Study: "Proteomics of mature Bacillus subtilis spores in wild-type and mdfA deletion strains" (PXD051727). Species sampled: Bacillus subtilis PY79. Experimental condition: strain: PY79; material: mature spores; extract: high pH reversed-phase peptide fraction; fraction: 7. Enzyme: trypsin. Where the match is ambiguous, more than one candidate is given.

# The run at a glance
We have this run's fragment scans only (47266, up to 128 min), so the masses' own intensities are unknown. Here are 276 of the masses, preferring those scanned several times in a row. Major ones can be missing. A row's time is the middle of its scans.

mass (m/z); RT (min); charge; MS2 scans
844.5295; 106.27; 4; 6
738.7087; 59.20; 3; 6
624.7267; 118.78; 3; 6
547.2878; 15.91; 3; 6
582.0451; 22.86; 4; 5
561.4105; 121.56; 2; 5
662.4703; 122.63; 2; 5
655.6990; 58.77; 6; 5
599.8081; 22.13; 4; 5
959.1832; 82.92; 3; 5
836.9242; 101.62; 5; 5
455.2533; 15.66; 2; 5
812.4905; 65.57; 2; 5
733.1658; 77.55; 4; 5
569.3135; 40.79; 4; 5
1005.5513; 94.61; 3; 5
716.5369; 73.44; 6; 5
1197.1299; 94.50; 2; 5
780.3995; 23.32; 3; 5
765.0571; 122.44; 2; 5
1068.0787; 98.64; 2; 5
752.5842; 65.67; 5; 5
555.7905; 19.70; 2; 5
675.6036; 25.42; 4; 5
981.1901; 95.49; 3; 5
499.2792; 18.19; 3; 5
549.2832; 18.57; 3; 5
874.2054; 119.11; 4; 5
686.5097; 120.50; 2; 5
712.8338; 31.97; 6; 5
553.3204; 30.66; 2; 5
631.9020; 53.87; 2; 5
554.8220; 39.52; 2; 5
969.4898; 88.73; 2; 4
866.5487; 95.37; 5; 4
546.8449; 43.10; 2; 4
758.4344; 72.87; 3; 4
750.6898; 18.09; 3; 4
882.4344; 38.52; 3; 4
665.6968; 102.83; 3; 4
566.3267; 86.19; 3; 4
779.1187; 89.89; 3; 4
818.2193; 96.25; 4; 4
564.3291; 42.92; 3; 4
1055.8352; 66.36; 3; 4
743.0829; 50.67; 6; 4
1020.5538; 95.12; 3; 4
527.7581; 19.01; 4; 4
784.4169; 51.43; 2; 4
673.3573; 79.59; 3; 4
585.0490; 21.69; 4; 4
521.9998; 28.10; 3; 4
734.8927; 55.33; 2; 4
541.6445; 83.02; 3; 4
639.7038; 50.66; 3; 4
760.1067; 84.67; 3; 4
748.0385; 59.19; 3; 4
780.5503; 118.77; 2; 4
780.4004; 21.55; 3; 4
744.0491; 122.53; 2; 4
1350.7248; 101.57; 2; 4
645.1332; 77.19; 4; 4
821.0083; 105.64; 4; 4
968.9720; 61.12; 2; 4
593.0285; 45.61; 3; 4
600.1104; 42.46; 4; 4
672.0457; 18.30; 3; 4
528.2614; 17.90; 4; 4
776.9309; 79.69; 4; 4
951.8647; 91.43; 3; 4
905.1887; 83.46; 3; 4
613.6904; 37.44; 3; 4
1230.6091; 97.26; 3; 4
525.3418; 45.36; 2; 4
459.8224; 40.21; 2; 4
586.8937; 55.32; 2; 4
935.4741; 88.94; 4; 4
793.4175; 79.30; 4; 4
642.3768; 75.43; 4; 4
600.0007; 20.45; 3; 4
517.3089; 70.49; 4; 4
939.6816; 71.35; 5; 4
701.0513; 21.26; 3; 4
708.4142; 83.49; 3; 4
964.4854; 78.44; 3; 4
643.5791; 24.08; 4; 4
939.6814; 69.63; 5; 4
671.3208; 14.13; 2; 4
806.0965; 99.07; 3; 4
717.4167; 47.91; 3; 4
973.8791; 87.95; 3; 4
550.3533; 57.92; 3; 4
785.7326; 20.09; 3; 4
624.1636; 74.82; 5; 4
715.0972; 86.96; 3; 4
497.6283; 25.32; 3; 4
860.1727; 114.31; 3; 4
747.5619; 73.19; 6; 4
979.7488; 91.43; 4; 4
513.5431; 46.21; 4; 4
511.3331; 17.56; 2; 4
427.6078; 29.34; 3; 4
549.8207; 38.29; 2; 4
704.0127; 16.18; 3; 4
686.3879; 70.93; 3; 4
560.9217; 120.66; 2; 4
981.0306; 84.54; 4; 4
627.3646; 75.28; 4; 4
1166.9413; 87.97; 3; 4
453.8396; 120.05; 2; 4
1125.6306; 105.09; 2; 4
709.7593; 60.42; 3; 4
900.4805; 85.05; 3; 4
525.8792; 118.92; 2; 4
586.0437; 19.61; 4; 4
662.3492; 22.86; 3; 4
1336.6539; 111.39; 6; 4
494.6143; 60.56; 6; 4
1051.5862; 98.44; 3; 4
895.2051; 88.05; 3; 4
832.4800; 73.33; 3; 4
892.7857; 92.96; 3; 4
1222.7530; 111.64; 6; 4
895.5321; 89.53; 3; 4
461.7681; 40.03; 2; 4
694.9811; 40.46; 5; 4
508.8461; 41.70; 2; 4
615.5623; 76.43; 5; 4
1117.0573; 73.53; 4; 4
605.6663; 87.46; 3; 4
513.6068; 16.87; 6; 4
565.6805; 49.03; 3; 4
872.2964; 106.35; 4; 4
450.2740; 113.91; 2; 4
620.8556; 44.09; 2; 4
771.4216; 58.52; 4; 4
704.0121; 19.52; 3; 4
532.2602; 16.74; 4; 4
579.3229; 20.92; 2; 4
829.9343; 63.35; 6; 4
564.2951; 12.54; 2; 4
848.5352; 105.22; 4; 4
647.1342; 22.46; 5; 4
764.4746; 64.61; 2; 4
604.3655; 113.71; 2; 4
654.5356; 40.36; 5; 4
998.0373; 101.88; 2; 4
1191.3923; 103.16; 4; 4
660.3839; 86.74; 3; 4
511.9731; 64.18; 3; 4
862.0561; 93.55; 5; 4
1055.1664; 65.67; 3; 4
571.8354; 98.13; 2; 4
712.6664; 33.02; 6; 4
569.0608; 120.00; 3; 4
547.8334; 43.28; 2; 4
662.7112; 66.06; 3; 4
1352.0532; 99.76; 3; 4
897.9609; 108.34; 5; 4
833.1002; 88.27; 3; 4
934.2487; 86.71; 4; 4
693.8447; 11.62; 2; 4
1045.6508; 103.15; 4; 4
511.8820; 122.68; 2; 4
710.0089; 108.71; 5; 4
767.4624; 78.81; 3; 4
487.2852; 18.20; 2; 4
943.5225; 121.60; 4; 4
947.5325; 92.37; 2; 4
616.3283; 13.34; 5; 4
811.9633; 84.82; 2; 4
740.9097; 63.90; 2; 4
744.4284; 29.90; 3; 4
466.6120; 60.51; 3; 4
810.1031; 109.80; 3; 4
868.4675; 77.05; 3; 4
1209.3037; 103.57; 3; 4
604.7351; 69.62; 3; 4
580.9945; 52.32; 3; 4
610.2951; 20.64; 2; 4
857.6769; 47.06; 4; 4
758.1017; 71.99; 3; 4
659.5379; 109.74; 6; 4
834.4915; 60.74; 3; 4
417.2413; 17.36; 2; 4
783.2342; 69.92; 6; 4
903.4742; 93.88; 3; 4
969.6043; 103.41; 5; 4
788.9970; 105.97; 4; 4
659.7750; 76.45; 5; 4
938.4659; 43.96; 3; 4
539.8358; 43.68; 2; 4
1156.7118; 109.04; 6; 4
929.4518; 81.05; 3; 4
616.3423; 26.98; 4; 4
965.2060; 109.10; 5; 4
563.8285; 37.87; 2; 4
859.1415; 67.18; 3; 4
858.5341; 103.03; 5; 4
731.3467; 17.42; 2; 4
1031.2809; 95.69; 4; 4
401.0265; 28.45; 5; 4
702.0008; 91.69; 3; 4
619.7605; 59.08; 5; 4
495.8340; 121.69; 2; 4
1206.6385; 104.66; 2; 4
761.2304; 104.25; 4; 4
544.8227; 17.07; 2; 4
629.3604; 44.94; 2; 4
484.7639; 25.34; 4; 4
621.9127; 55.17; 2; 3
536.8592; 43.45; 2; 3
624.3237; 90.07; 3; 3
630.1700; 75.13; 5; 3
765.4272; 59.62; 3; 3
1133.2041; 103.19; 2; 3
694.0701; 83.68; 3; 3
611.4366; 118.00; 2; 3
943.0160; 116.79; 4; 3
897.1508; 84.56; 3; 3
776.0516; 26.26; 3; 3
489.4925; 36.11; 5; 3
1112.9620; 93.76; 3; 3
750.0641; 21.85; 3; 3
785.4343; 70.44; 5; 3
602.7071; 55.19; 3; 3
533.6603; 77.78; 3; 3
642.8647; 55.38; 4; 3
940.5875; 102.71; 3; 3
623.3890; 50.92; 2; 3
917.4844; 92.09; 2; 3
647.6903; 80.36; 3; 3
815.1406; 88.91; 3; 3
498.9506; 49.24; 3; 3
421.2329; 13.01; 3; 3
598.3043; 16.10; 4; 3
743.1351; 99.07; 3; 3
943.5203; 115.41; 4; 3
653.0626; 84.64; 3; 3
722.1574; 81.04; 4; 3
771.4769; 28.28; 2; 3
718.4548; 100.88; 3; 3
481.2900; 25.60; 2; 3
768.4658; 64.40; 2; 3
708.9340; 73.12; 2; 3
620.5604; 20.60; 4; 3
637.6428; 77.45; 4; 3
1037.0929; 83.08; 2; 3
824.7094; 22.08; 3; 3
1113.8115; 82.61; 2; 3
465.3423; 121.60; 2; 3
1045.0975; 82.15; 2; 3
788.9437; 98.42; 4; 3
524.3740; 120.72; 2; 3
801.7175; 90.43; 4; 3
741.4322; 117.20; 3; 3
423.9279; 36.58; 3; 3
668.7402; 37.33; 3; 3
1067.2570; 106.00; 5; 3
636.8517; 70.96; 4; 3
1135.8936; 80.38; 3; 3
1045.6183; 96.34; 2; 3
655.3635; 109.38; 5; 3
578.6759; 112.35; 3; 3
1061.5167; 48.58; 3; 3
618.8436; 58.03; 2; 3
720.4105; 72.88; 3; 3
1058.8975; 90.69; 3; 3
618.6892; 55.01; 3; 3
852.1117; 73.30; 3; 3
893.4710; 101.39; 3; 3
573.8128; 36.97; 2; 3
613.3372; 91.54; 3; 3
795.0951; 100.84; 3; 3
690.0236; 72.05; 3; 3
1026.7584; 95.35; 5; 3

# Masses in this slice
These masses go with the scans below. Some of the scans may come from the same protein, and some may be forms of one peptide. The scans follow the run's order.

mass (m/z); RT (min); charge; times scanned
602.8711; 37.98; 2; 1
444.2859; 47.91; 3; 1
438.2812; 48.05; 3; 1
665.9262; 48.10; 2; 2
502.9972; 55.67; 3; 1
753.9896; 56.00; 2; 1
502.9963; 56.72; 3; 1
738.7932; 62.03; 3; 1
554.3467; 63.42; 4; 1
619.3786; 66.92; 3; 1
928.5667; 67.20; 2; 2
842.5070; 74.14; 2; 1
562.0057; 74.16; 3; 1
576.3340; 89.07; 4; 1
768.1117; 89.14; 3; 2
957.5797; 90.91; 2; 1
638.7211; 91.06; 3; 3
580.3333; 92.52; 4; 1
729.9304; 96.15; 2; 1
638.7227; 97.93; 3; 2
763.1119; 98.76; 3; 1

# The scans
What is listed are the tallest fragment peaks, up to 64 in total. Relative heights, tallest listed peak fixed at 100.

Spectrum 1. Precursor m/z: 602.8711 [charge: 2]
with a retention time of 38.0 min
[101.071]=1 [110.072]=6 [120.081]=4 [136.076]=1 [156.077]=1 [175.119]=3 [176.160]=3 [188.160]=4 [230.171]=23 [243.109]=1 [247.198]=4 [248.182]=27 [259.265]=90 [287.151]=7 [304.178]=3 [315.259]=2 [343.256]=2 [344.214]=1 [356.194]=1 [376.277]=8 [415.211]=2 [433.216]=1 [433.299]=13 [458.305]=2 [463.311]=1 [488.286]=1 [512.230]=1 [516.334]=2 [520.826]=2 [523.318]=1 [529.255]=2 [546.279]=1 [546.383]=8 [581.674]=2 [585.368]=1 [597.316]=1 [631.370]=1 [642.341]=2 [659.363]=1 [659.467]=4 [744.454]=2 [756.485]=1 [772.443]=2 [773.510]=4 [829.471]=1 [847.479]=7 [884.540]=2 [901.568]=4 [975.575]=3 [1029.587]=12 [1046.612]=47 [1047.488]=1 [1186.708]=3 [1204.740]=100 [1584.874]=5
Fragment annotation:
  376.28 y1 +K[TMT6plex]
  433.30 y2 +G
  546.38 y3 +L
  659.47 y4 +L
  773.51 y5 +N
  901.57 y6 +Q
  304.18 b2 +FR
  546.28 b4 +QN
  659.36 b5 +L
  772.44 b6 +L
  829.47 b7 +G
  756.49 y5-NH3
  884.54 y6-NH3
  520.83 y7-NH3^2
  287.15 b2-NH3
  415.21 b3-NH3
  529.26 b4-NH3
  642.34 b5-NH3
  631.37 a5
  744.45 a6
  1204.74 precursor
  101.07 immonium Q
  120.08 immonium F
  230.17 cleaved tag
Sequence: FRQNLLGK[TMT6plex] 0.99

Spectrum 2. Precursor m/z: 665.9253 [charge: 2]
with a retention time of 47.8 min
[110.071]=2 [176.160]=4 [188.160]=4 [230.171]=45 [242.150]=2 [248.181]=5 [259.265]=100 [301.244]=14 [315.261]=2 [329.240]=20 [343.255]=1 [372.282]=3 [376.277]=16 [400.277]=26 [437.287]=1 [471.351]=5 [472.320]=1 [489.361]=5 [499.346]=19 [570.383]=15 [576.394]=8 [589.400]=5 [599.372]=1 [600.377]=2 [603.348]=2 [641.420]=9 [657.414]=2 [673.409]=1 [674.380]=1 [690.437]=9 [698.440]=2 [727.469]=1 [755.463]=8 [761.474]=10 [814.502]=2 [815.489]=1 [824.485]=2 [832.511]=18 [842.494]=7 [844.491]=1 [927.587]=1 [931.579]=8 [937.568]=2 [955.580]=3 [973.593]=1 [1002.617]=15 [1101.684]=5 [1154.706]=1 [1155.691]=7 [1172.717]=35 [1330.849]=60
Fragment annotation:
  376.28 y1 +K[TMT6plex]
  489.36 y2 +L
  576.39 y3 +S
  690.44 y4 +N
  761.47 y5 +A
  832.51 y6 +A
  931.58 y7 +V
  1002.62 y8 +A
  329.24 b1 +[TMT6plex]-V
  400.28 b2 +A
  499.35 b3 +V
  570.38 b4 +A
  641.42 b5 +A
  755.46 b6 +N
  842.49 b7 +S
  955.58 b8 +L
  673.41 y4-NH3
  814.50 y6-H2O
  815.49 y6-NH3
  824.49 b7-H2O
  937.57 b8-H2O
  301.24 a1
  372.28 a2
  471.35 a3
  727.47 a6
  927.59 a8
  657.41 precursor-NH3^2
  1330.85 precursor
  242.15 AVA internal
  230.17 cleaved tag
Sequence: [TMT6plex]-VAVAANSLK[TMT6plex] 0.99

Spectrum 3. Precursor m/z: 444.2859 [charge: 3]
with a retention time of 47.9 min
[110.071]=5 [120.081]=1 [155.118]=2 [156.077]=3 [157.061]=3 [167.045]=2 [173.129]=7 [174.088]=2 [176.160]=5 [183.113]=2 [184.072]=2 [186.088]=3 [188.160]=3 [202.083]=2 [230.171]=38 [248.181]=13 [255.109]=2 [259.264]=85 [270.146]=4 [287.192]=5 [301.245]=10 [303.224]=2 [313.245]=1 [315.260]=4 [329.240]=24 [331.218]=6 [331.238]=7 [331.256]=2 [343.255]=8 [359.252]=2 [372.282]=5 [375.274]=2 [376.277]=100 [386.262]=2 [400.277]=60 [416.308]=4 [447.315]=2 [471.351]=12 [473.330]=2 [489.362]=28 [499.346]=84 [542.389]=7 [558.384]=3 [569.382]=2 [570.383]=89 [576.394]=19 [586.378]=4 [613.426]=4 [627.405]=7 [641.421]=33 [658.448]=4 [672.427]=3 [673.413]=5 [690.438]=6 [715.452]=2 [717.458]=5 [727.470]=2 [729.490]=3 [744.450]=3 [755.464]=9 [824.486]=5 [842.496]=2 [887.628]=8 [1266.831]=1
Same neutral mass as scan 2, in a different charge state and at about the same time. Shared peaks include that scan's b4, b5, b6, b7, y1, y2, y3 and y4.
Fragment annotation:
  376.28 y1 +K[TMT6plex]
  489.36 y2 +L
  576.39 y3 +S
  690.44 y4 +N
  329.24 b1 +[TMT6plex]-V
  400.28 b2 +A
  499.35 b3 +V
  570.38 b4 +A
  641.42 b5 +A
  755.46 b6 +N
  842.50 b7 +S
  359.25 y1-NH3
  558.38 y3-H2O
  672.43 y4-H2O
  673.41 y4-NH3
  744.45 y5-NH3
  824.49 b7-H2O
  301.25 a1
  372.28 a2
  471.35 a3
  542.39 a4
  613.43 a5
  727.47 a6
  174.09 NS-CO internal
  184.07 NS-H2O internal
  186.09 AN internal
  202.08 NS internal
  230.17 cleaved tag
Sequence: [TMT6plex]-VAVAANSLK[TMT6plex] 0.99

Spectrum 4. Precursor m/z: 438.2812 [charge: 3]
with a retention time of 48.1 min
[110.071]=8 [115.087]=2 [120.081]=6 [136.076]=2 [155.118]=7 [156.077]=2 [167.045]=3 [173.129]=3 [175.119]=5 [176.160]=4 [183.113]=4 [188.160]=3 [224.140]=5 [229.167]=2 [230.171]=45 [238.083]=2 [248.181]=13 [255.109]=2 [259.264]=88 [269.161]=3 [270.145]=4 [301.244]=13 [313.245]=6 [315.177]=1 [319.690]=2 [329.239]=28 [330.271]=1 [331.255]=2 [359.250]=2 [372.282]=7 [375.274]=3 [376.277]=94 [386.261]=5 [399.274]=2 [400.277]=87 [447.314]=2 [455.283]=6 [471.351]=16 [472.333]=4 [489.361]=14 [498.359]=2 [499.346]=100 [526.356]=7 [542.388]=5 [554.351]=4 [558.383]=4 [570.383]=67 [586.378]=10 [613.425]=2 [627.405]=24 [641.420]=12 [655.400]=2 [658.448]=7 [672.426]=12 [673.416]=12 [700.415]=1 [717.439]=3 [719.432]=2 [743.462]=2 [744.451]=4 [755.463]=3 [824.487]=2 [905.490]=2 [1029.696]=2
Compared with scan 3, this peptide measures about 18.01 Da lighter. The peaks in common include scan 3's b1, b2, b3, b4, b5, b6, y1 and y2. Shifted by that mass: scan 3's b7 to 824.49, y3 to 558.38, y4 to 672.43.
Fragment annotation:
  376.28 y1 +K[TMT6plex]
  489.36 y2 +L
  558.38 y3 +S[Dehydrated]
  672.43 y4 +N
  743.46 y5 +A
  329.24 b1 +[TMT6plex]-V
  400.28 b2 +A
  499.35 b3 +V
  570.38 b4 +A
  641.42 b5 +A
  755.46 b6 +N
  824.49 b7 +S[Dehydrated]
  359.25 y1-NH3
  472.33 y2-NH3
  655.40 y4-NH3
  301.24 a1
  372.28 a2
  471.35 a3
  542.39 a4
  613.43 a5
  155.12 S[Dehydrated]L-CO internal
  183.11 S[Dehydrated]L internal
  255.11 ANS[Dehydrated] internal
  230.17 cleaved tag
Sequence: [TMT6plex]-VAVAANS[Dehydrated]LK[TMT6plex] 0.90

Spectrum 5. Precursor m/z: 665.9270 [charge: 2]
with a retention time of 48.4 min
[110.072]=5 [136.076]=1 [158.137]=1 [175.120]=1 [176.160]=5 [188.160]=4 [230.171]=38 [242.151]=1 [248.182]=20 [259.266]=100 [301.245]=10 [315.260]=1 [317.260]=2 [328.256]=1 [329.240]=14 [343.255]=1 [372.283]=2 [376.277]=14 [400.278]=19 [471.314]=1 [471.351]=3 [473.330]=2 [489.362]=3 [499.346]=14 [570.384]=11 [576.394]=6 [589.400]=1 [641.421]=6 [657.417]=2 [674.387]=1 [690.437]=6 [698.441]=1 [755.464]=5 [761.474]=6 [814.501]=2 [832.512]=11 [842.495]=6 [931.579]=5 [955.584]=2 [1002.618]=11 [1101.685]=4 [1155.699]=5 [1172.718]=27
The same precursor as scan 2. The peaks in common include scan 2's y1, y2, y3, y4, y5, y6, y7 and y8.
Fragment annotation:
  376.28 y1 +K[TMT6plex]
  489.36 y2 +L
  576.39 y3 +S
  690.44 y4 +N
  761.47 y5 +A
  832.51 y6 +A
  931.58 y7 +V
  1002.62 y8 +A
  329.24 b1 +[TMT6plex]-V
  400.28 b2 +A
  499.35 b3 +V
  570.38 b4 +A
  641.42 b5 +A
  755.46 b6 +N
  842.50 b7 +S
  955.58 b8 +L
  814.50 y6-H2O
  301.25 a1
  372.28 a2
  471.35 a3
  657.42 precursor-NH3^2
  242.15 AVA internal
  230.17 cleaved tag
Sequence: [TMT6plex]-VAVAANSLK[TMT6plex] 0.99

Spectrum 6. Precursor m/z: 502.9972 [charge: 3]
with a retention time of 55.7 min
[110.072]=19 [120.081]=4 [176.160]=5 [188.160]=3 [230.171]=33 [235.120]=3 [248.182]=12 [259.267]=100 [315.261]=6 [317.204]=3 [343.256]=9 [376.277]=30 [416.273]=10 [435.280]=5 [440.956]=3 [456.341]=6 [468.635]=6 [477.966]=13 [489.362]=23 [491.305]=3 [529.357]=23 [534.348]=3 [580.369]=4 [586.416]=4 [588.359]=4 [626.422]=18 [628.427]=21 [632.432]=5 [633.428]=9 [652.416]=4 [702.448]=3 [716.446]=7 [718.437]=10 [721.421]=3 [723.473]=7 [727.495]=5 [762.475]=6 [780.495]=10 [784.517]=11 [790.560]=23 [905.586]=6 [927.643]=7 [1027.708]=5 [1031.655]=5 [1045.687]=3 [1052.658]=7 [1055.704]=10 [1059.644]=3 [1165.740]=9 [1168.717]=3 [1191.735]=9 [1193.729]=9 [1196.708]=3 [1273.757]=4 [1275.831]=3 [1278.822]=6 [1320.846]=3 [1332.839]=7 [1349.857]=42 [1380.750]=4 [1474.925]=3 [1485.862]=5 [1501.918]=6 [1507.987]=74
Fragment annotation:
  376.28 y1 +K[TMT6plex]
  489.36 y2 +L
  626.42 y3 +H
  723.47 y4 +P
  780.50 y5 +G
  317.20 b1 +[TMT6plex]-S
  416.27 b2 +V
  529.36 b3 +I
  628.43 b4 +V
  727.50 b5 +V
  784.52 b6 +G
  110.07 immonium H
  230.17 cleaved tag
Sequence: [TMT6plex]-SVIVVGPHLK[TMT6plex] 0.99

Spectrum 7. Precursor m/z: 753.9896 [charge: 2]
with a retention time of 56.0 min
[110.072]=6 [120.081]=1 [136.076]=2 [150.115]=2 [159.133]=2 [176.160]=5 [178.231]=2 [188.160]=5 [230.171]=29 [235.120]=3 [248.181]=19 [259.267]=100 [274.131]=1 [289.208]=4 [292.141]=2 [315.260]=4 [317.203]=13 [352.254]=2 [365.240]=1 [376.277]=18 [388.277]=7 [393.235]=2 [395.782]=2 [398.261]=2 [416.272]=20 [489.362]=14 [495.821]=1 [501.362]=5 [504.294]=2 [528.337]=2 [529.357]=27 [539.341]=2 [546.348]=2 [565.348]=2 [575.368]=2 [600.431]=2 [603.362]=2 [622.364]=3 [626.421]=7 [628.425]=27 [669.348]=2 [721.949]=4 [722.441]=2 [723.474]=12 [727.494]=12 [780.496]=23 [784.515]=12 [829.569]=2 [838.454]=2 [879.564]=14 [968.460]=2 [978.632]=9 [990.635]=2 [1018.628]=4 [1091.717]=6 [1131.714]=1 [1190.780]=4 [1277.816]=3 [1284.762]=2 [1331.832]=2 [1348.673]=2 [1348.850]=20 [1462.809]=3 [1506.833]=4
The same neutral mass as scan 6, at another charge and at about the same time. Recurring here: scan 6's b4, b5, b6, y1, y2, y3, y4 and y5.
Fragment annotation:
  376.28 y1 +K[TMT6plex]
  489.36 y2 +L
  626.42 y3 +H
  723.47 y4 +P
  780.50 y5 +G
  879.56 y6 +V
  978.63 y7 +V
  1091.72 y8 +I
  1190.78 y9 +V
  317.20 b1 +[TMT6plex]-S
  416.27 b2 +V
  529.36 b3 +I
  628.43 b4 +V
  727.49 b5 +V
  784.52 b6 +G
  1018.63 b8 +PH
  1131.71 b9 +L
  398.26 b2-H2O
  289.21 a1
  388.28 a2
  501.36 a3
  600.43 a4
  990.64 a8
  235.12 PH internal
  292.14 GPH internal
  110.07 immonium H
  230.17 cleaved tag
Sequence: [TMT6plex]-SVIVVGPHLK[TMT6plex] 0.99

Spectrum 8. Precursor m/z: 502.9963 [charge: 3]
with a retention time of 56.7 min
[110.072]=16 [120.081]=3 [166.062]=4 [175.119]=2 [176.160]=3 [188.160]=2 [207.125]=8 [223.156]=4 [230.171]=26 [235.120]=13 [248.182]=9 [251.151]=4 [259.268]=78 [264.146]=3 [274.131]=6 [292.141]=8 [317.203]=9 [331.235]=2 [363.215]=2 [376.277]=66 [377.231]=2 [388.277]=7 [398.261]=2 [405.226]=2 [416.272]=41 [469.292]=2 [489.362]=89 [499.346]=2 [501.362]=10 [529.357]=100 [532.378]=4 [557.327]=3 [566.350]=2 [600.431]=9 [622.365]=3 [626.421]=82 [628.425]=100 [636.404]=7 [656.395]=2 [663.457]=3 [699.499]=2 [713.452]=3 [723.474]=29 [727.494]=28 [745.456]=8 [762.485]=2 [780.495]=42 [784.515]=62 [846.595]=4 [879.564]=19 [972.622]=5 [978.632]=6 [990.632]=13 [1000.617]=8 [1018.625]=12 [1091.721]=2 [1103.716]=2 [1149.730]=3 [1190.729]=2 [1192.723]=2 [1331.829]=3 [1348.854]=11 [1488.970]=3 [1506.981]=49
Same neutral mass as scan 7, at another charge. Shared peaks include scan 7's y1, y2, y3, y4, y5, y6, y7 and y8.
Fragment annotation:
  376.28 y1 +K[TMT6plex]
  489.36 y2 +L
  626.42 y3 +H
  723.47 y4 +P
  780.50 y5 +G
  879.56 y6 +V
  978.63 y7 +V
  1091.72 y8 +I
  317.20 b1 +[TMT6plex]-S
  416.27 b2 +V
  529.36 b3 +I
  628.43 b4 +V
  727.49 b5 +V
  784.52 b6 +G
  1018.63 b8 +PH
  398.26 b2-H2O
  1000.62 b8-H2O
  388.28 a2
  501.36 a3
  600.43 a4
  699.50 a5
  990.63 a8
  1506.98 precursor
  207.13 PH-CO internal
  223.16 HL-CO internal
  235.12 PH internal
  251.15 HL internal
  292.14 GPH internal
  405.23 GPHL internal
  110.07 immonium H
  230.17 cleaved tag
Sequence: [TMT6plex]-SVIVVGPHLK[TMT6plex] 0.99

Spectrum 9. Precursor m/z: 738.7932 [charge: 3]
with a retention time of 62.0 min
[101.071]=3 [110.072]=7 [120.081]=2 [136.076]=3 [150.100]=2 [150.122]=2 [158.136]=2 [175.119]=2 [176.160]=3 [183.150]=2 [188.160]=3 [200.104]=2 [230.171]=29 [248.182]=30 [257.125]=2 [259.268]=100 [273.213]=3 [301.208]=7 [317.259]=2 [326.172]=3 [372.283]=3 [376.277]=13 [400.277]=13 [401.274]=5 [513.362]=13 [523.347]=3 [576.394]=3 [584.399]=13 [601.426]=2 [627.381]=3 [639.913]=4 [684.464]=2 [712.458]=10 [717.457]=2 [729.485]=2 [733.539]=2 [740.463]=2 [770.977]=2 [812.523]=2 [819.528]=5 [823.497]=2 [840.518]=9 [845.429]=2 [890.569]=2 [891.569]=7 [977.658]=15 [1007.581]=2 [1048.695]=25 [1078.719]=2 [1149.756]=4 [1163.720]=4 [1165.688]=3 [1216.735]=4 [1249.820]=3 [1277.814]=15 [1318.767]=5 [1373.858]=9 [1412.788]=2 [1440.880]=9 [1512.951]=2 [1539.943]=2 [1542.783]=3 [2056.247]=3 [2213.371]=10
Fragment annotation:
  376.28 y1 +K[TMT6plex]
  733.54 y2 +K[TMT6plex]
  977.66 y4 +PF
  1048.70 y5 +A
  1163.72 y6 +N[Deamidated]
  1373.86 y8 +PI
  301.21 b1 +[TMT6plex]-A
  400.28 b2 +V
  513.36 b3 +I
  584.40 b4 +A
  712.46 b5 +Q
  840.52 b6 +Q
  1165.69 b9 +PIN[Deamidated]
  823.50 b6-NH3
  273.21 a1
  372.28 a2
  684.46 a5
  812.52 a6
  2213.37 precursor
  326.17 PIN[Deamidated] internal
  101.07 immonium Q
  120.08 immonium F
  230.17 cleaved tag
Sequence: [TMT6plex]-AVIAQQPIN[Deamidated]APFK[TMT6plex]K[TMT6plex] picked at isotope +1 0.90

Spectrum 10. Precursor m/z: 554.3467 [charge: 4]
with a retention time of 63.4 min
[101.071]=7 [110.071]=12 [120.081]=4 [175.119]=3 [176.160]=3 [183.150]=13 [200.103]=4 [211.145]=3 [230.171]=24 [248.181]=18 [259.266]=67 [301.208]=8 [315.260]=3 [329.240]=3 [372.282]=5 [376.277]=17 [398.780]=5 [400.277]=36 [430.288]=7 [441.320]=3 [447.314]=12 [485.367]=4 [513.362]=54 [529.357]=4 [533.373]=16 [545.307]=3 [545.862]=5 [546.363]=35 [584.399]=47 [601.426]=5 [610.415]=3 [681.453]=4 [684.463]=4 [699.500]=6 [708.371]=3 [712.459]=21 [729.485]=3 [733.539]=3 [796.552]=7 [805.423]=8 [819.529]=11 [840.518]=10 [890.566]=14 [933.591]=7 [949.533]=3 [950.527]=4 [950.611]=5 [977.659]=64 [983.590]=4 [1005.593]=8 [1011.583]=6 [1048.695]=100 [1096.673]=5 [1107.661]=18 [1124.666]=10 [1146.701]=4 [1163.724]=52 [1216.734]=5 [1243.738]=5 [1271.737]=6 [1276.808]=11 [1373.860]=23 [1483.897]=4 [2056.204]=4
Fragment annotation:
  376.28 y1 +K[TMT6plex]
  733.54 y2 +K[TMT6plex]
  977.66 y4 +PF
  1048.70 y5 +A
  1163.72 y6 +N[Deamidated]
  1276.81 y7 +I
  1373.86 y8 +P
  301.21 b1 +[TMT6plex]-A
  400.28 b2 +V
  513.36 b3 +I
  584.40 b4 +A
  712.46 b5 +Q
  840.52 b6 +Q
  1146.70 y6-NH3
  372.28 a2
  485.37 a3
  684.46 a5
  183.15 PI-CO internal
  200.10 AQ internal
  211.15 PI internal
  101.07 immonium Q
  120.08 immonium F
  230.17 cleaved tag
Sequence: [TMT6plex]-AVIAQQPIN[Deamidated]APFK[TMT6plex]K[TMT6plex] picked at isotope +1 0.90

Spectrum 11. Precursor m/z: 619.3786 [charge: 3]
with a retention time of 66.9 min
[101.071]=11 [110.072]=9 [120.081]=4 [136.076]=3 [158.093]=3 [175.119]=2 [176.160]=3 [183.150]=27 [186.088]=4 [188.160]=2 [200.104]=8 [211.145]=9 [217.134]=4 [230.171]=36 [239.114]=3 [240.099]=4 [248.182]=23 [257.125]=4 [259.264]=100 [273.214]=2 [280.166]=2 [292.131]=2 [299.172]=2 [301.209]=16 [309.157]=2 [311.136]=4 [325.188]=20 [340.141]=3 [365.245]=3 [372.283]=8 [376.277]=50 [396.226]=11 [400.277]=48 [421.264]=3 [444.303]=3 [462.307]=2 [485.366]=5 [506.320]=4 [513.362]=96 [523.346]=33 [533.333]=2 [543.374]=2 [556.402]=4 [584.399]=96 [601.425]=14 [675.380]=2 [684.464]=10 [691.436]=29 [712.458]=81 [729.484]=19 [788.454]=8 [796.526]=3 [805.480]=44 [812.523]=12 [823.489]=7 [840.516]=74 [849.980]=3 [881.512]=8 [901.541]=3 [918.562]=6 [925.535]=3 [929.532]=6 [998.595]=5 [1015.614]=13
Fragment annotation:
  376.28 y1 +K[TMT6plex]
  523.35 y2 +F
  691.44 y4 +AP
  805.48 y5 +N
  918.56 y6 +I
  1015.61 y7 +P
  301.21 b1 +[TMT6plex]-A
  400.28 b2 +V
  513.36 b3 +I
  584.40 b4 +A
  712.46 b5 +Q
  840.52 b6 +Q
  506.32 y2-NH3
  788.45 y5-NH3
  901.54 y6-NH3
  998.60 y7-NH3
  823.49 b6-NH3
  273.21 a1
  372.28 a2
  485.37 a3
  556.40 a4
  684.46 a5
  812.52 a6
  158.09 NA-CO internal
  183.15 PI-CO internal
  186.09 NA internal
  200.10 AQ internal
  211.15 PI internal
  257.13 QQ internal
  299.17 INA internal
  325.19 PIN internal
  396.23 PINA internal
  101.07 immonium Q
  120.08 immonium F
  230.17 cleaved tag
Sequence: [TMT6plex]-AVIAQQPINAPFK[TMT6plex] picked at isotope +1 0.99

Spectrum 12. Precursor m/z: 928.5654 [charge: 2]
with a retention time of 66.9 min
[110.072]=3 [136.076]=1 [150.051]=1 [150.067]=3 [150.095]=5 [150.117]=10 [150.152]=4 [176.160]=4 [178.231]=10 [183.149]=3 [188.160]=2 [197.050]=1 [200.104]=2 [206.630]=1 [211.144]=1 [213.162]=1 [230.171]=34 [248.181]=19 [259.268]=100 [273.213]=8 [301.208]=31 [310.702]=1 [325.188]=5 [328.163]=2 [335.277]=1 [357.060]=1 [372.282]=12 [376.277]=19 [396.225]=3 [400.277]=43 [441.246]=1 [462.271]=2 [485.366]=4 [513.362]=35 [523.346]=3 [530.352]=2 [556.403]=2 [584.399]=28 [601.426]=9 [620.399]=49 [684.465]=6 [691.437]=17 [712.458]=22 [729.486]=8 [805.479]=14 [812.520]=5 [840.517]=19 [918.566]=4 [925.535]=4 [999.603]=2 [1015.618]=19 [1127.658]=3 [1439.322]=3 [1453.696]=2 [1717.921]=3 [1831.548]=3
Fragment annotation:
  376.28 y1 +K[TMT6plex]
  523.35 y2 +F
  620.40 y3 +P
  691.44 y4 +A
  805.48 y5 +N
  918.57 y6 +I
  1015.62 y7 +P
  301.21 b1 +[TMT6plex]-A
  400.28 b2 +V
  513.36 b3 +I
  584.40 b4 +A
  712.46 b5 +Q
  840.52 b6 +Q
  273.21 a1
  372.28 a2
  485.37 a3
  556.40 a4
  684.47 a5
  812.52 a6
  183.15 PI-CO internal
  200.10 AQ internal
  211.14 PI internal
  213.16 VI internal
  325.19 PIN internal
  328.16 AQQ internal
  396.23 PINA internal
  441.25 IAQQ internal
  230.17 cleaved tag
Sequence: [TMT6plex]-AVIAQQPINAPFK[TMT6plex] picked at isotope +1 0.99

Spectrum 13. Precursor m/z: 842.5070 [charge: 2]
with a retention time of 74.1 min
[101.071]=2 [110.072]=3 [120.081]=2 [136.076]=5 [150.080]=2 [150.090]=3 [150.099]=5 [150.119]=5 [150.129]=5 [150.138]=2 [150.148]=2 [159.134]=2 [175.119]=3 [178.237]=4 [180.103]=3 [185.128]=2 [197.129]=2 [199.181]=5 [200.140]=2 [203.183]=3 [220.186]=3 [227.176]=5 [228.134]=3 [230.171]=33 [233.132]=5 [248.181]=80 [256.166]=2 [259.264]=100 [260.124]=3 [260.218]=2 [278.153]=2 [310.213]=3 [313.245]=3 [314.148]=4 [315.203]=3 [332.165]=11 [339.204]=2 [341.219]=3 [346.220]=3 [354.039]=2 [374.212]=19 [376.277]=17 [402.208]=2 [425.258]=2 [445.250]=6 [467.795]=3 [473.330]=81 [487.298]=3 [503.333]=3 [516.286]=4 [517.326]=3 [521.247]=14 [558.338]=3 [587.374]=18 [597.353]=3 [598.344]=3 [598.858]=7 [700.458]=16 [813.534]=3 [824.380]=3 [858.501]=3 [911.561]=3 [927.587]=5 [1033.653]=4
Fragment annotation:
  376.28 y1 +K[TMT6plex]
  473.33 y2 +P
  587.37 y3 +N
  700.46 y4 +L
  813.53 y5 +I
  927.59 y6 +N
  227.18 b2 +IL
  374.21 b3 +M[Oxidation]
  487.30 b4 +L
  558.34 b5 +A
  310.21 b3-CH4SO
  199.18 a2
  346.22 a3
  256.17 LAA internal
  314.15 AQN internal
  332.17 M[Oxidation]LA internal
  341.22 NIL internal
  445.25 LM[Oxidation]LA internal
  101.07 immonium Q
  230.17 cleaved tag
Sequence: ILM[Oxidation]LAAQNILNPK[TMT6plex] 0.99

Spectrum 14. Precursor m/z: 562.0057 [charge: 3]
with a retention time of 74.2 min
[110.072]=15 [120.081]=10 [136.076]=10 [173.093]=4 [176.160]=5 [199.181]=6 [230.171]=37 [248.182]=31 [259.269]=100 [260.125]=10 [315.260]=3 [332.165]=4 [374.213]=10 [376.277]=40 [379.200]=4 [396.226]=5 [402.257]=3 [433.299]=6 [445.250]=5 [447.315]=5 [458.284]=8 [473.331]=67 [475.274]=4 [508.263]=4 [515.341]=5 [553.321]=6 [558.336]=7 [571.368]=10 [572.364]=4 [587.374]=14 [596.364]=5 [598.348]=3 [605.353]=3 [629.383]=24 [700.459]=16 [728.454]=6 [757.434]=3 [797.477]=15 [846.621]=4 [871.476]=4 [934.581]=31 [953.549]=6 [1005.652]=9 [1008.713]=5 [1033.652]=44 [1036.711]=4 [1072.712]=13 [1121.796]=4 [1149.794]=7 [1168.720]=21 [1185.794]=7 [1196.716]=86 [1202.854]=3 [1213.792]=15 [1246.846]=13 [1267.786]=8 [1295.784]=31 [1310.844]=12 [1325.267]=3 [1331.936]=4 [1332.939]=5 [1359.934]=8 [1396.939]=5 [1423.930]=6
The same neutral mass as scan 13, in a different charge state and at about the same time. Recurring here: that scan's b3, b5, y1, y2, y3 and y4.
Fragment annotation:
  376.28 y1 +K[TMT6plex]
  473.33 y2 +P
  587.37 y3 +N
  700.46 y4 +L
  374.21 b3 +ILM[Oxidation]
  558.34 b5 +LA
  757.43 b7 +AQ
  871.48 b8 +N
  1033.65 b10-CH4SO
  199.18 a2
  230.17 cleaved tag
Sequence: ILM[Oxidation]LAAQNILNPK[TMT6plex] 0.99

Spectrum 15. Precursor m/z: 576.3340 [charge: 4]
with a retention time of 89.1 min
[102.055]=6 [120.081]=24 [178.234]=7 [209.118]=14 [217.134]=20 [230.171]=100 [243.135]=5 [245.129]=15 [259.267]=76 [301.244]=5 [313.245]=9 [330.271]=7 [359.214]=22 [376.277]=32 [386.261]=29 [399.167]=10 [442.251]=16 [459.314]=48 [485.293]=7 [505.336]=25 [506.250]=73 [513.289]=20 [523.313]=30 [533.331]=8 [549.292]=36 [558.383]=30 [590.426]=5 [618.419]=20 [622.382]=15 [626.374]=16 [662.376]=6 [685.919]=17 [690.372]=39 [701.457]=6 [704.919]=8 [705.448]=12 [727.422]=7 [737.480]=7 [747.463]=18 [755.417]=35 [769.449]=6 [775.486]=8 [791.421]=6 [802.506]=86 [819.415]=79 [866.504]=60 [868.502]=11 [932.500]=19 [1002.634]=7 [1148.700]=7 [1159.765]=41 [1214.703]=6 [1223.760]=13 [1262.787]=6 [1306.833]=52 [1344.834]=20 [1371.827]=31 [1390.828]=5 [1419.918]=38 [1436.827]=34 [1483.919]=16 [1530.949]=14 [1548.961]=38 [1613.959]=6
Fragment annotation:
  376.28 y1 +K[TMT6plex]
  523.31 y2 +M[Oxidation]
  622.38 y3 +V
  769.45 y4 +F
  866.50 y5 +P
  1223.76 y6 +K[TMT6plex]
  685.92 y7^2 +F
  1483.92 y8 +L
  359.21 b1 +[TMT6plex]-E
  506.25 b2 +M[Oxidation]
  690.37 b4 +AL
  819.42 b5 +E
  932.50 b6 +L
  1436.83 b8 +FK[TMT6plex]
  459.31 y2-CH4SO
  558.38 y3-CH4SO
  705.45 y4-CH4SO
  802.51 y5-CH4SO
  1159.77 y6-CH4SO
  1306.83 y7-CH4SO
  1419.92 y8-CH4SO
  1548.96 y9-CH4SO
  442.25 b2-CH4SO
  513.29 b3-CH4SO
  626.37 b4-CH4SO
  755.42 b5-CH4SO
  868.50 b6-CH4SO
  549.29 a3
  662.38 a4
  791.42 a5
  618.42 LFK[TMT6plex] internal
  701.46 K[TMT6plex]PFV internal
  747.46 ELFK[TMT6plex] internal
  102.06 immonium E
  120.08 immonium F
  230.17 cleaved tag
Sequence: [TMT6plex]-EM[Oxidation]ALELFK[TMT6plex]PFVM[Oxidation]K[TMT6plex] 0.99

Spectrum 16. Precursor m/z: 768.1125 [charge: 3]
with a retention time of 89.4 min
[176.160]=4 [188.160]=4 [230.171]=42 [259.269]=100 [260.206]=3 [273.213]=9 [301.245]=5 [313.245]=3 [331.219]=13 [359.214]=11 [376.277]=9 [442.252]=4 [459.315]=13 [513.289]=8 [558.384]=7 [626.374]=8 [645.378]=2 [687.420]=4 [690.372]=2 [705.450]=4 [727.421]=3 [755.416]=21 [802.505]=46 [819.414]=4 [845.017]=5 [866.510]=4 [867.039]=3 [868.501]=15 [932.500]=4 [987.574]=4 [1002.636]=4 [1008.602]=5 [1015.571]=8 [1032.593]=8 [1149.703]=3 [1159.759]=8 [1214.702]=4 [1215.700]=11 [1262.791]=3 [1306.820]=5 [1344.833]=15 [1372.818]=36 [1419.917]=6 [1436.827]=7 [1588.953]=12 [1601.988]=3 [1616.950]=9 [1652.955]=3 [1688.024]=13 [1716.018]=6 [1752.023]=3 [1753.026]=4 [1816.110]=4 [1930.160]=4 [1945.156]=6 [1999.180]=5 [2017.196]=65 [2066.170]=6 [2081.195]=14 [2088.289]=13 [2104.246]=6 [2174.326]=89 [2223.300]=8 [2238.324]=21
Same neutral mass as scan 15, at another charge and at about the same time. The peaks in common include that scan's b1, b4, b5, b6, b8, y1 and y5.
Fragment annotation:
  376.28 y1 +K[TMT6plex]
  866.51 y5
  359.21 b1 +[TMT6plex]-E
  690.37 b4 +M[Oxidation]AL
  819.41 b5 +E
  932.50 b6 +L
  1436.83 b8 +FK[TMT6plex]
  459.32 y2-CH4SO
  558.38 y3-CH4SO
  705.45 y4-CH4SO
  802.51 y5-CH4SO
  1159.76 y6-CH4SO
  1419.92 y8-CH4SO
  442.25 b2-CH4SO
  513.29 b3-CH4SO
  626.37 b4-CH4SO
  755.42 b5-CH4SO
  868.50 b6-CH4SO
  1015.57 b7-CH4SO
  1616.95 b10-CH4SO
  1716.02 b11-CH4SO
  331.22 a1
  230.17 cleaved tag
Sequence: [TMT6plex]-EM[Oxidation]ALELFK[TMT6plex]PFVM[Oxidation]K[TMT6plex] 0.90

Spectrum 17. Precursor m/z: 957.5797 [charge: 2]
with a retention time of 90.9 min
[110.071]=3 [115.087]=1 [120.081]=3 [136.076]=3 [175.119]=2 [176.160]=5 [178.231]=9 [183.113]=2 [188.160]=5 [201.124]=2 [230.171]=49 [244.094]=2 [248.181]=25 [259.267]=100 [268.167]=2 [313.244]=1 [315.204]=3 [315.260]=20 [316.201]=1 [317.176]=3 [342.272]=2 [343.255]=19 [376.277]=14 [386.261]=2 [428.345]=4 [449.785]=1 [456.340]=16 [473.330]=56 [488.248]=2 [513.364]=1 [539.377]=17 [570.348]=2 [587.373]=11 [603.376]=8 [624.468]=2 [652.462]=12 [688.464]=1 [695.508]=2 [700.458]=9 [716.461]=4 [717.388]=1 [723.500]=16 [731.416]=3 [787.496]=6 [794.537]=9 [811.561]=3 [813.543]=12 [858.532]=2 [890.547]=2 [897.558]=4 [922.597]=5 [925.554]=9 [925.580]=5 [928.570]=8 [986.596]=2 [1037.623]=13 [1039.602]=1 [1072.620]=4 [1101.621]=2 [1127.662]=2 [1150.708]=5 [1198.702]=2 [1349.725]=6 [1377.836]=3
Relative to scan 13, this peptide measures about 230.15 Da heavier. Shared peaks include that scan's y1, y2, y3, y4 and y5.
Fragment annotation:
  376.28 y1 +K[TMT6plex]
  473.33 y2 +P
  587.37 y3 +N
  700.46 y4 +L
  813.54 y5 +I
  928.57 y6 +N[Deamidated]
  1127.66 y8 +AQ
  1198.70 y9 +A
  343.26 b1 +[TMT6plex]-I
  456.34 b2 +L
  603.38 b3 +M[Oxidation]
  716.46 b4 +L
  787.50 b5 +A
  858.53 b6 +A
  986.60 b7 +Q
  1101.62 b8 +N[Deamidated]
  570.35 y3-NH3
  1039.60 y7-NH3
  539.38 b3-CH4SO
  652.46 b4-CH4SO
  723.50 b5-CH4SO
  794.54 b6-CH4SO
  922.60 b7-CH4SO
  1037.62 b8-CH4SO
  1150.71 b9-CH4SO
  1377.84 b11-CH4SO
  315.26 a1
  428.35 a2
  688.46 a4
  925.58 precursor-CH4SO^2
  230.17 cleaved tag
Sequence: [TMT6plex]-ILM[Oxidation]LAAQN[Deamidated]ILNPK[TMT6plex] 0.99

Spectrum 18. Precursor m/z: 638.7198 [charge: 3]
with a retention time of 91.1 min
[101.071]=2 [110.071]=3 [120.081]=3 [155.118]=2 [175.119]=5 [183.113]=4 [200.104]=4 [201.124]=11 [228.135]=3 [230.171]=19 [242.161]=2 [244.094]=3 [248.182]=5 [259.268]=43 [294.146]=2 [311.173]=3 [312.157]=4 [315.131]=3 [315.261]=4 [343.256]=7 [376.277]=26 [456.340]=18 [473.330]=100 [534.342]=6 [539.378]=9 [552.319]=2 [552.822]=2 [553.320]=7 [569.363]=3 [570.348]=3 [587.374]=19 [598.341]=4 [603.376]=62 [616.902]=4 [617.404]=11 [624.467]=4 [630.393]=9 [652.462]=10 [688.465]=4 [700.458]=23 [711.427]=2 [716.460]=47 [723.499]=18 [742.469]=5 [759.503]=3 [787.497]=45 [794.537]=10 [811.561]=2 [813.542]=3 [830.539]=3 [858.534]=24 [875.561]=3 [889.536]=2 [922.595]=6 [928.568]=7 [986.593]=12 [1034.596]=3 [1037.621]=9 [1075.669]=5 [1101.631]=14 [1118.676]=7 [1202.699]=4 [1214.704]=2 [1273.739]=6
The same neutral mass as scan 17, in a different charge state and at about the same time. Shared peaks include that scan's b7, b8, y1, y2, y3, y4, y5 and y6.
Fragment annotation:
  376.28 y1 +K[TMT6plex]
  473.33 y2 +P
  587.37 y3 +N
  700.46 y4 +L
  813.54 y5 +I
  928.57 y6 +N[Deamidated]
  343.26 b1 +[TMT6plex]-I
  456.34 b2 +L
  603.38 b3 +M[Oxidation]
  716.46 b4 +L
  787.50 b5 +A
  858.53 b6 +A
  986.59 b7 +Q
  1101.63 b8 +N[Deamidated]
  1214.70 b9 +I
  569.36 y3-H2O
  570.35 y3-NH3
  539.38 b3-CH4SO
  652.46 b4-CH4SO
  723.50 b5-CH4SO
  794.54 b6-CH4SO
  922.60 b7-CH4SO
  1037.62 b8-CH4SO
  315.26 a1
  688.47 a4
  759.50 a5
  830.54 a6
  200.10 AQ internal
  228.14 LN internal
  244.09 QN[Deamidated] internal
  315.13 AQN[Deamidated] internal
  101.07 immonium Q
  230.17 cleaved tag
Sequence: [TMT6plex]-ILM[Oxidation]LAAQN[Deamidated]ILNPK[TMT6plex] 0.99

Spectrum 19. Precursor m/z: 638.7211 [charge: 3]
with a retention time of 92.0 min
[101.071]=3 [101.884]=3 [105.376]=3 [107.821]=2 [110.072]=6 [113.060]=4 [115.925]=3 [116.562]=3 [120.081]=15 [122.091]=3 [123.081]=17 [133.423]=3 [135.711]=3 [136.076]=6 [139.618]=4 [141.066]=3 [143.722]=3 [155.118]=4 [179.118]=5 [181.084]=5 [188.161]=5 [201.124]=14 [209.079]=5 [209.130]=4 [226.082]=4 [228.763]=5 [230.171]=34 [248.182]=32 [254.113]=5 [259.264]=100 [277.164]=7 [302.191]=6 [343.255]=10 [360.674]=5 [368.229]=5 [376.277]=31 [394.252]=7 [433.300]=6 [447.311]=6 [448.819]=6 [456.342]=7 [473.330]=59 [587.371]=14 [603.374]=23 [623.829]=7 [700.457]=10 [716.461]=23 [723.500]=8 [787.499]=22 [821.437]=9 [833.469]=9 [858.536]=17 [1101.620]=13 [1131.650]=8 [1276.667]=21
Same neutral mass as scan 17, in a different charge state. Recurring here: scan 17's b4, b5, b6, b8, y1, y2, y3 and y4.
Fragment annotation:
  376.28 y1 +K[TMT6plex]
  473.33 y2 +P
  587.37 y3 +N
  700.46 y4 +L
  343.26 b1 +[TMT6plex]-I
  456.34 b2 +L
  603.37 b3 +M[Oxidation]
  716.46 b4 +L
  787.50 b5 +A
  858.54 b6 +A
  1101.62 b8 +QN[Deamidated]
  723.50 b5-CH4SO
  101.07 immonium Q
  230.17 cleaved tag
Sequence: [TMT6plex]-ILM[Oxidation]LAAQN[Deamidated]ILNPK[TMT6plex] 0.80; else [TMT6plex]-ILM[Oxidation]LAAQ[Deamidated]NILNPK[TMT6plex] 0.10

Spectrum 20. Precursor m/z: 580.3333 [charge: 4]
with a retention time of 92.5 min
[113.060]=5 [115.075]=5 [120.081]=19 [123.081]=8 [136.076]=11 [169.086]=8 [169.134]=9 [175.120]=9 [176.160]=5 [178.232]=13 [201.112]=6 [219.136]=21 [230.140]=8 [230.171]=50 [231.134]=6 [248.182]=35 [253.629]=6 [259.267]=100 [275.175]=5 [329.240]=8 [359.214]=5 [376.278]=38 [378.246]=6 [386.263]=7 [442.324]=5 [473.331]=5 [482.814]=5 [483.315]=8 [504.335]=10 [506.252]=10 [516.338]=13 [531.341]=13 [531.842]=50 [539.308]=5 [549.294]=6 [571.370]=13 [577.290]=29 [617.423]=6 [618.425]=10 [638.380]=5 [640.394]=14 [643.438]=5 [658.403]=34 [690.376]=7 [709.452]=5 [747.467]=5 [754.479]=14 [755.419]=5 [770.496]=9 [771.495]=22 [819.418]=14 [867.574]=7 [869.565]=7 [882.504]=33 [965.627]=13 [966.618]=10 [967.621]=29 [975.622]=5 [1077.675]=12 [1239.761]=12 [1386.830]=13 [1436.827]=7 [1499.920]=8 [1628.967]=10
Compared with scan 16, this peptide measures about 15.99 Da heavier. Recurring here: that scan's b1, b4, b5, b8 and y1. Moved by the same mass: that scan's y5 to 882.50.
Fragment annotation:
  376.28 y1 +K[TMT6plex]
  539.31 y2 +M[Dioxidation]
  638.38 y3 +V
  882.50 y5 +PF
  1239.76 y6 +K[TMT6plex]
  1386.83 y7 +F
  1499.92 y8 +L
  1628.97 y9 +E
  359.21 b1 +[TMT6plex]-E
  506.25 b2 +M[Oxidation]
  577.29 b3 +A
  690.38 b4 +L
  819.42 b5 +E
  1436.83 b8 +LFK[TMT6plex]
  755.42 b5-CH4SO
  549.29 a3
  618.43 LFK[TMT6plex] internal
  747.47 ELFK[TMT6plex] internal
  120.08 immonium F
  230.17 cleaved tag
Sequence: [TMT6plex]-EM[Oxidation]ALELFK[TMT6plex]PFVM[Dioxidation]K[TMT6plex] 0.90

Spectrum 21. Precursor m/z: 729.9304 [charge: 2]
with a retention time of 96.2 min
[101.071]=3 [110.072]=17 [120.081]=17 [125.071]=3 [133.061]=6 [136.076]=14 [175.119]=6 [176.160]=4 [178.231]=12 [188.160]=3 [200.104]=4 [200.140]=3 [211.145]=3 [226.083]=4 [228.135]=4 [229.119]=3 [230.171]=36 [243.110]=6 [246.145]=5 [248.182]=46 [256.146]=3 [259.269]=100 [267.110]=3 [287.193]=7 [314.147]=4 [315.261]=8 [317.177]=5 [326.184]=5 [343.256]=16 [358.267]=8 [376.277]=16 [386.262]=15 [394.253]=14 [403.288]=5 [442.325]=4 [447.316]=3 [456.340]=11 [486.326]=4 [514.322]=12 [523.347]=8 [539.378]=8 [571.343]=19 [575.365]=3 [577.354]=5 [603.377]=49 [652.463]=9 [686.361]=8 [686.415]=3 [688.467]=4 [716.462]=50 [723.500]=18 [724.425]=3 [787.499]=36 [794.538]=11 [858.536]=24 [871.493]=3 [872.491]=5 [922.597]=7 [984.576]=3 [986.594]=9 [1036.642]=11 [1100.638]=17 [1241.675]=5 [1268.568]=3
Compared with scan 18, this peptide measures about 455.29 Da lighter. The peaks in common include that scan's b1, b2, b3, b4, b5, b6 and b7.
Fragment annotation:
  133.06 y1 +N
  246.15 y2 +L
  343.26 b1 +[TMT6plex]-I
  456.34 b2 +L
  603.38 b3 +M[Oxidation]
  716.46 b4 +L
  787.50 b5 +A
  858.54 b6 +A
  986.59 b7 +Q
  1100.64 b8 +N
  228.14 y2-H2O
  229.12 y2-NH3
  539.38 b3-CH4SO
  652.46 b4-CH4SO
  723.50 b5-CH4SO
  794.54 b6-CH4SO
  922.60 b7-CH4SO
  1036.64 b8-CH4SO
  315.26 a1
  688.47 a4
  314.15 AQN internal
  101.07 immonium Q
  230.17 cleaved tag
Sequence: [TMT6plex]-ILM[Oxidation]LAAQNILN 0.99

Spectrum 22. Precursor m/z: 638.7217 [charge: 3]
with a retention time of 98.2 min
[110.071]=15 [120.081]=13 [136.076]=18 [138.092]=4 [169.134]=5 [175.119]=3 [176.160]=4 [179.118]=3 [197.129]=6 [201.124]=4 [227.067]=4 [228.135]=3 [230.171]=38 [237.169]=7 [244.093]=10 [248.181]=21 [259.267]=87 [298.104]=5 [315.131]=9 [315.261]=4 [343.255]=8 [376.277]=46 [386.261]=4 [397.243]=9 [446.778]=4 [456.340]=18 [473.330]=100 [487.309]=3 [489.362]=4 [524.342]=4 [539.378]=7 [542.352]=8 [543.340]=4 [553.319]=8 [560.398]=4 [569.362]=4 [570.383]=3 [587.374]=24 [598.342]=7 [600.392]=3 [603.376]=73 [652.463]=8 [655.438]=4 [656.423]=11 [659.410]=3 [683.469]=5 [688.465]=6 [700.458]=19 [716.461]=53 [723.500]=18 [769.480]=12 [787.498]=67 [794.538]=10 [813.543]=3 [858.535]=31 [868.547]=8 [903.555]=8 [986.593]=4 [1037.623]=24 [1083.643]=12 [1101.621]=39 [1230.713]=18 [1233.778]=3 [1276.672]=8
The same neutral mass as scan 17, in a different charge state, but 7 min later. Recurring here: scan 17's b6, b7, b8, y1, y2, y3, y4 and y5.
Fragment annotation:
  376.28 y1 +K[TMT6plex]
  473.33 y2 +P
  237.17 y2^2
  587.37 y3 +N
  700.46 y4 +L
  813.54 y5 +I
  343.26 b1 +[TMT6plex]-I
  456.34 b2 +L
  603.38 b3 +M[Oxidation]
  716.46 b4 +L
  787.50 b5 +A
  858.54 b6 +A
  986.59 b7 +Q
  1101.62 b8 +N[Deamidated]
  569.36 y3-H2O
  539.38 b3-CH4SO
  652.46 b4-CH4SO
  723.50 b5-CH4SO
  794.54 b6-CH4SO
  1037.62 b8-CH4SO
  315.26 a1
  688.47 a4
  228.14 LN internal
  244.09 QN[Deamidated] internal
  315.13 AQN[Deamidated] internal
  230.17 cleaved tag
Sequence: [TMT6plex]-ILM[Oxidation]LAAQN[Deamidated]ILNPK[TMT6plex] 0.99

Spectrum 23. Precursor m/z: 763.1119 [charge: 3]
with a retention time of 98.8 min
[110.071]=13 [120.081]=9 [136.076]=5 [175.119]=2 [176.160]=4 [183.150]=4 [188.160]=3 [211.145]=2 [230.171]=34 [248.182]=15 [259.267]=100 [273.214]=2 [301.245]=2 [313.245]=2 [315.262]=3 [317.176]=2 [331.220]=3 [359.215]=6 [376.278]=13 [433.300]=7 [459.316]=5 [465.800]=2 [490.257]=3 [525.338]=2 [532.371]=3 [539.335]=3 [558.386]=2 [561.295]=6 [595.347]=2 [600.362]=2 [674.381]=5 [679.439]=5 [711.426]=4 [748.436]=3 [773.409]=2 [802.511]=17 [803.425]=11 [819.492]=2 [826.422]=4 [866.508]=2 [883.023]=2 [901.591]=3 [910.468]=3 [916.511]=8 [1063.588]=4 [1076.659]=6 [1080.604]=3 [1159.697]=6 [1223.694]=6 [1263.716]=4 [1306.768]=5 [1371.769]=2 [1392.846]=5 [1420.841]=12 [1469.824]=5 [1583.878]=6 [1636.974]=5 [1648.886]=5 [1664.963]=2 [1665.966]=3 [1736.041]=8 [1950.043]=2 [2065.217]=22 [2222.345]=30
Fragment annotation:
  376.28 y1 +K[TMT6plex]
  866.51 y5
  359.22 b1 +[TMT6plex]-E
  490.26 b2 +M
  561.30 b3 +A
  674.38 b4 +L
  803.43 b5 +E
  916.51 b6 +L
  1063.59 b7 +F
  1420.84 b8 +K[TMT6plex]
  1664.96 b10 +PF
  459.32 y2-CH4SO
  558.39 y3-CH4SO
  802.51 y5-CH4SO
  331.22 a1
  1392.85 a8
  1636.97 a10
  120.08 immonium F
  230.17 cleaved tag
  1665.97 b10 13C
Sequence: [TMT6plex]-EMALELFK[TMT6plex]PFVM[Oxidation]K[TMT6plex] picked at isotope +1 0.99

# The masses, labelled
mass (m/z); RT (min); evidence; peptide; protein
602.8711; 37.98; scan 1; FRQNLLGK[TMT6plex]; rpoC
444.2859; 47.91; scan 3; [TMT6plex]-VAVAANSLK[TMT6plex]; rpoC
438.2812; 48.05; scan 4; [TMT6plex]-VAVAANS[Dehydrated]LK[TMT6plex]; rpoC
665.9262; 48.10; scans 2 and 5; [TMT6plex]-VAVAANSLK[TMT6plex]; rpoC
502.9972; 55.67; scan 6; [TMT6plex]-SVIVVGPHLK[TMT6plex]; rpoC
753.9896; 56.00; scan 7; [TMT6plex]-SVIVVGPHLK[TMT6plex]; rpoC
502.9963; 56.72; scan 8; [TMT6plex]-SVIVVGPHLK[TMT6plex]; rpoC
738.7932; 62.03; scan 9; [TMT6plex]-AVIAQQPIN[Deamidated]APFK[TMT6plex]K[TMT6plex] picked at isotope +1; rpoC
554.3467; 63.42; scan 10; [TMT6plex]-AVIAQQPIN[Deamidated]APFK[TMT6plex]K[TMT6plex] picked at isotope +1; rpoC
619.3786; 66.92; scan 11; [TMT6plex]-AVIAQQPINAPFK[TMT6plex] picked at isotope +1; rpoC
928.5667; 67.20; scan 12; [TMT6plex]-AVIAQQPINAPFK[TMT6plex] picked at isotope +1; rpoC
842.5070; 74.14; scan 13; ILM[Oxidation]LAAQNILNPK[TMT6plex]; rpoC
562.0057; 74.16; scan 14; ILM[Oxidation]LAAQNILNPK[TMT6plex]; rpoC
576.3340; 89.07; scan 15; [TMT6plex]-EM[Oxidation]ALELFK[TMT6plex]PFVM[Oxidation]K[TMT6plex]; rpoC
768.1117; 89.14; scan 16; [TMT6plex]-EM[Oxidation]ALELFK[TMT6plex]PFVM[Oxidation]K[TMT6plex]; rpoC
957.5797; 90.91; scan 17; [TMT6plex]-ILM[Oxidation]LAAQN[Deamidated]ILNPK[TMT6plex]; rpoC
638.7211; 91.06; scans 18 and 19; [TMT6plex]-ILM[Oxidation]LAAQN[Deamidated]ILNPK[TMT6plex]; rpoC
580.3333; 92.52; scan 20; [TMT6plex]-EM[Oxidation]ALELFK[TMT6plex]PFVM[Dioxidation]K[TMT6plex]; rpoC
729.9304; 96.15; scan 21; [TMT6plex]-ILM[Oxidation]LAAQNILN; rpoC
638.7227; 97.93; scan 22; [TMT6plex]-ILM[Oxidation]LAAQN[Deamidated]ILNPK[TMT6plex]; rpoC
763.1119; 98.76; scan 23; [TMT6plex]-EMALELFK[TMT6plex]PFVM[Oxidation]K[TMT6plex] picked at isotope +1; rpoC

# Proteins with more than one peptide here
- Scans 1, 2, 3, 4, 5, 6, 7, 8, 9, 10, 11, 12, 13, 14, 15, 16, 17, 18, 19, 20, 21, 22 and 23: 8 peptides of DNA-directed RNA polymerase subunit beta' (rpoC, P37871). These scans cover residues 327-334, 342-351, 360-372, 471-483, 537-545 and 604-617 of its 1199 residues.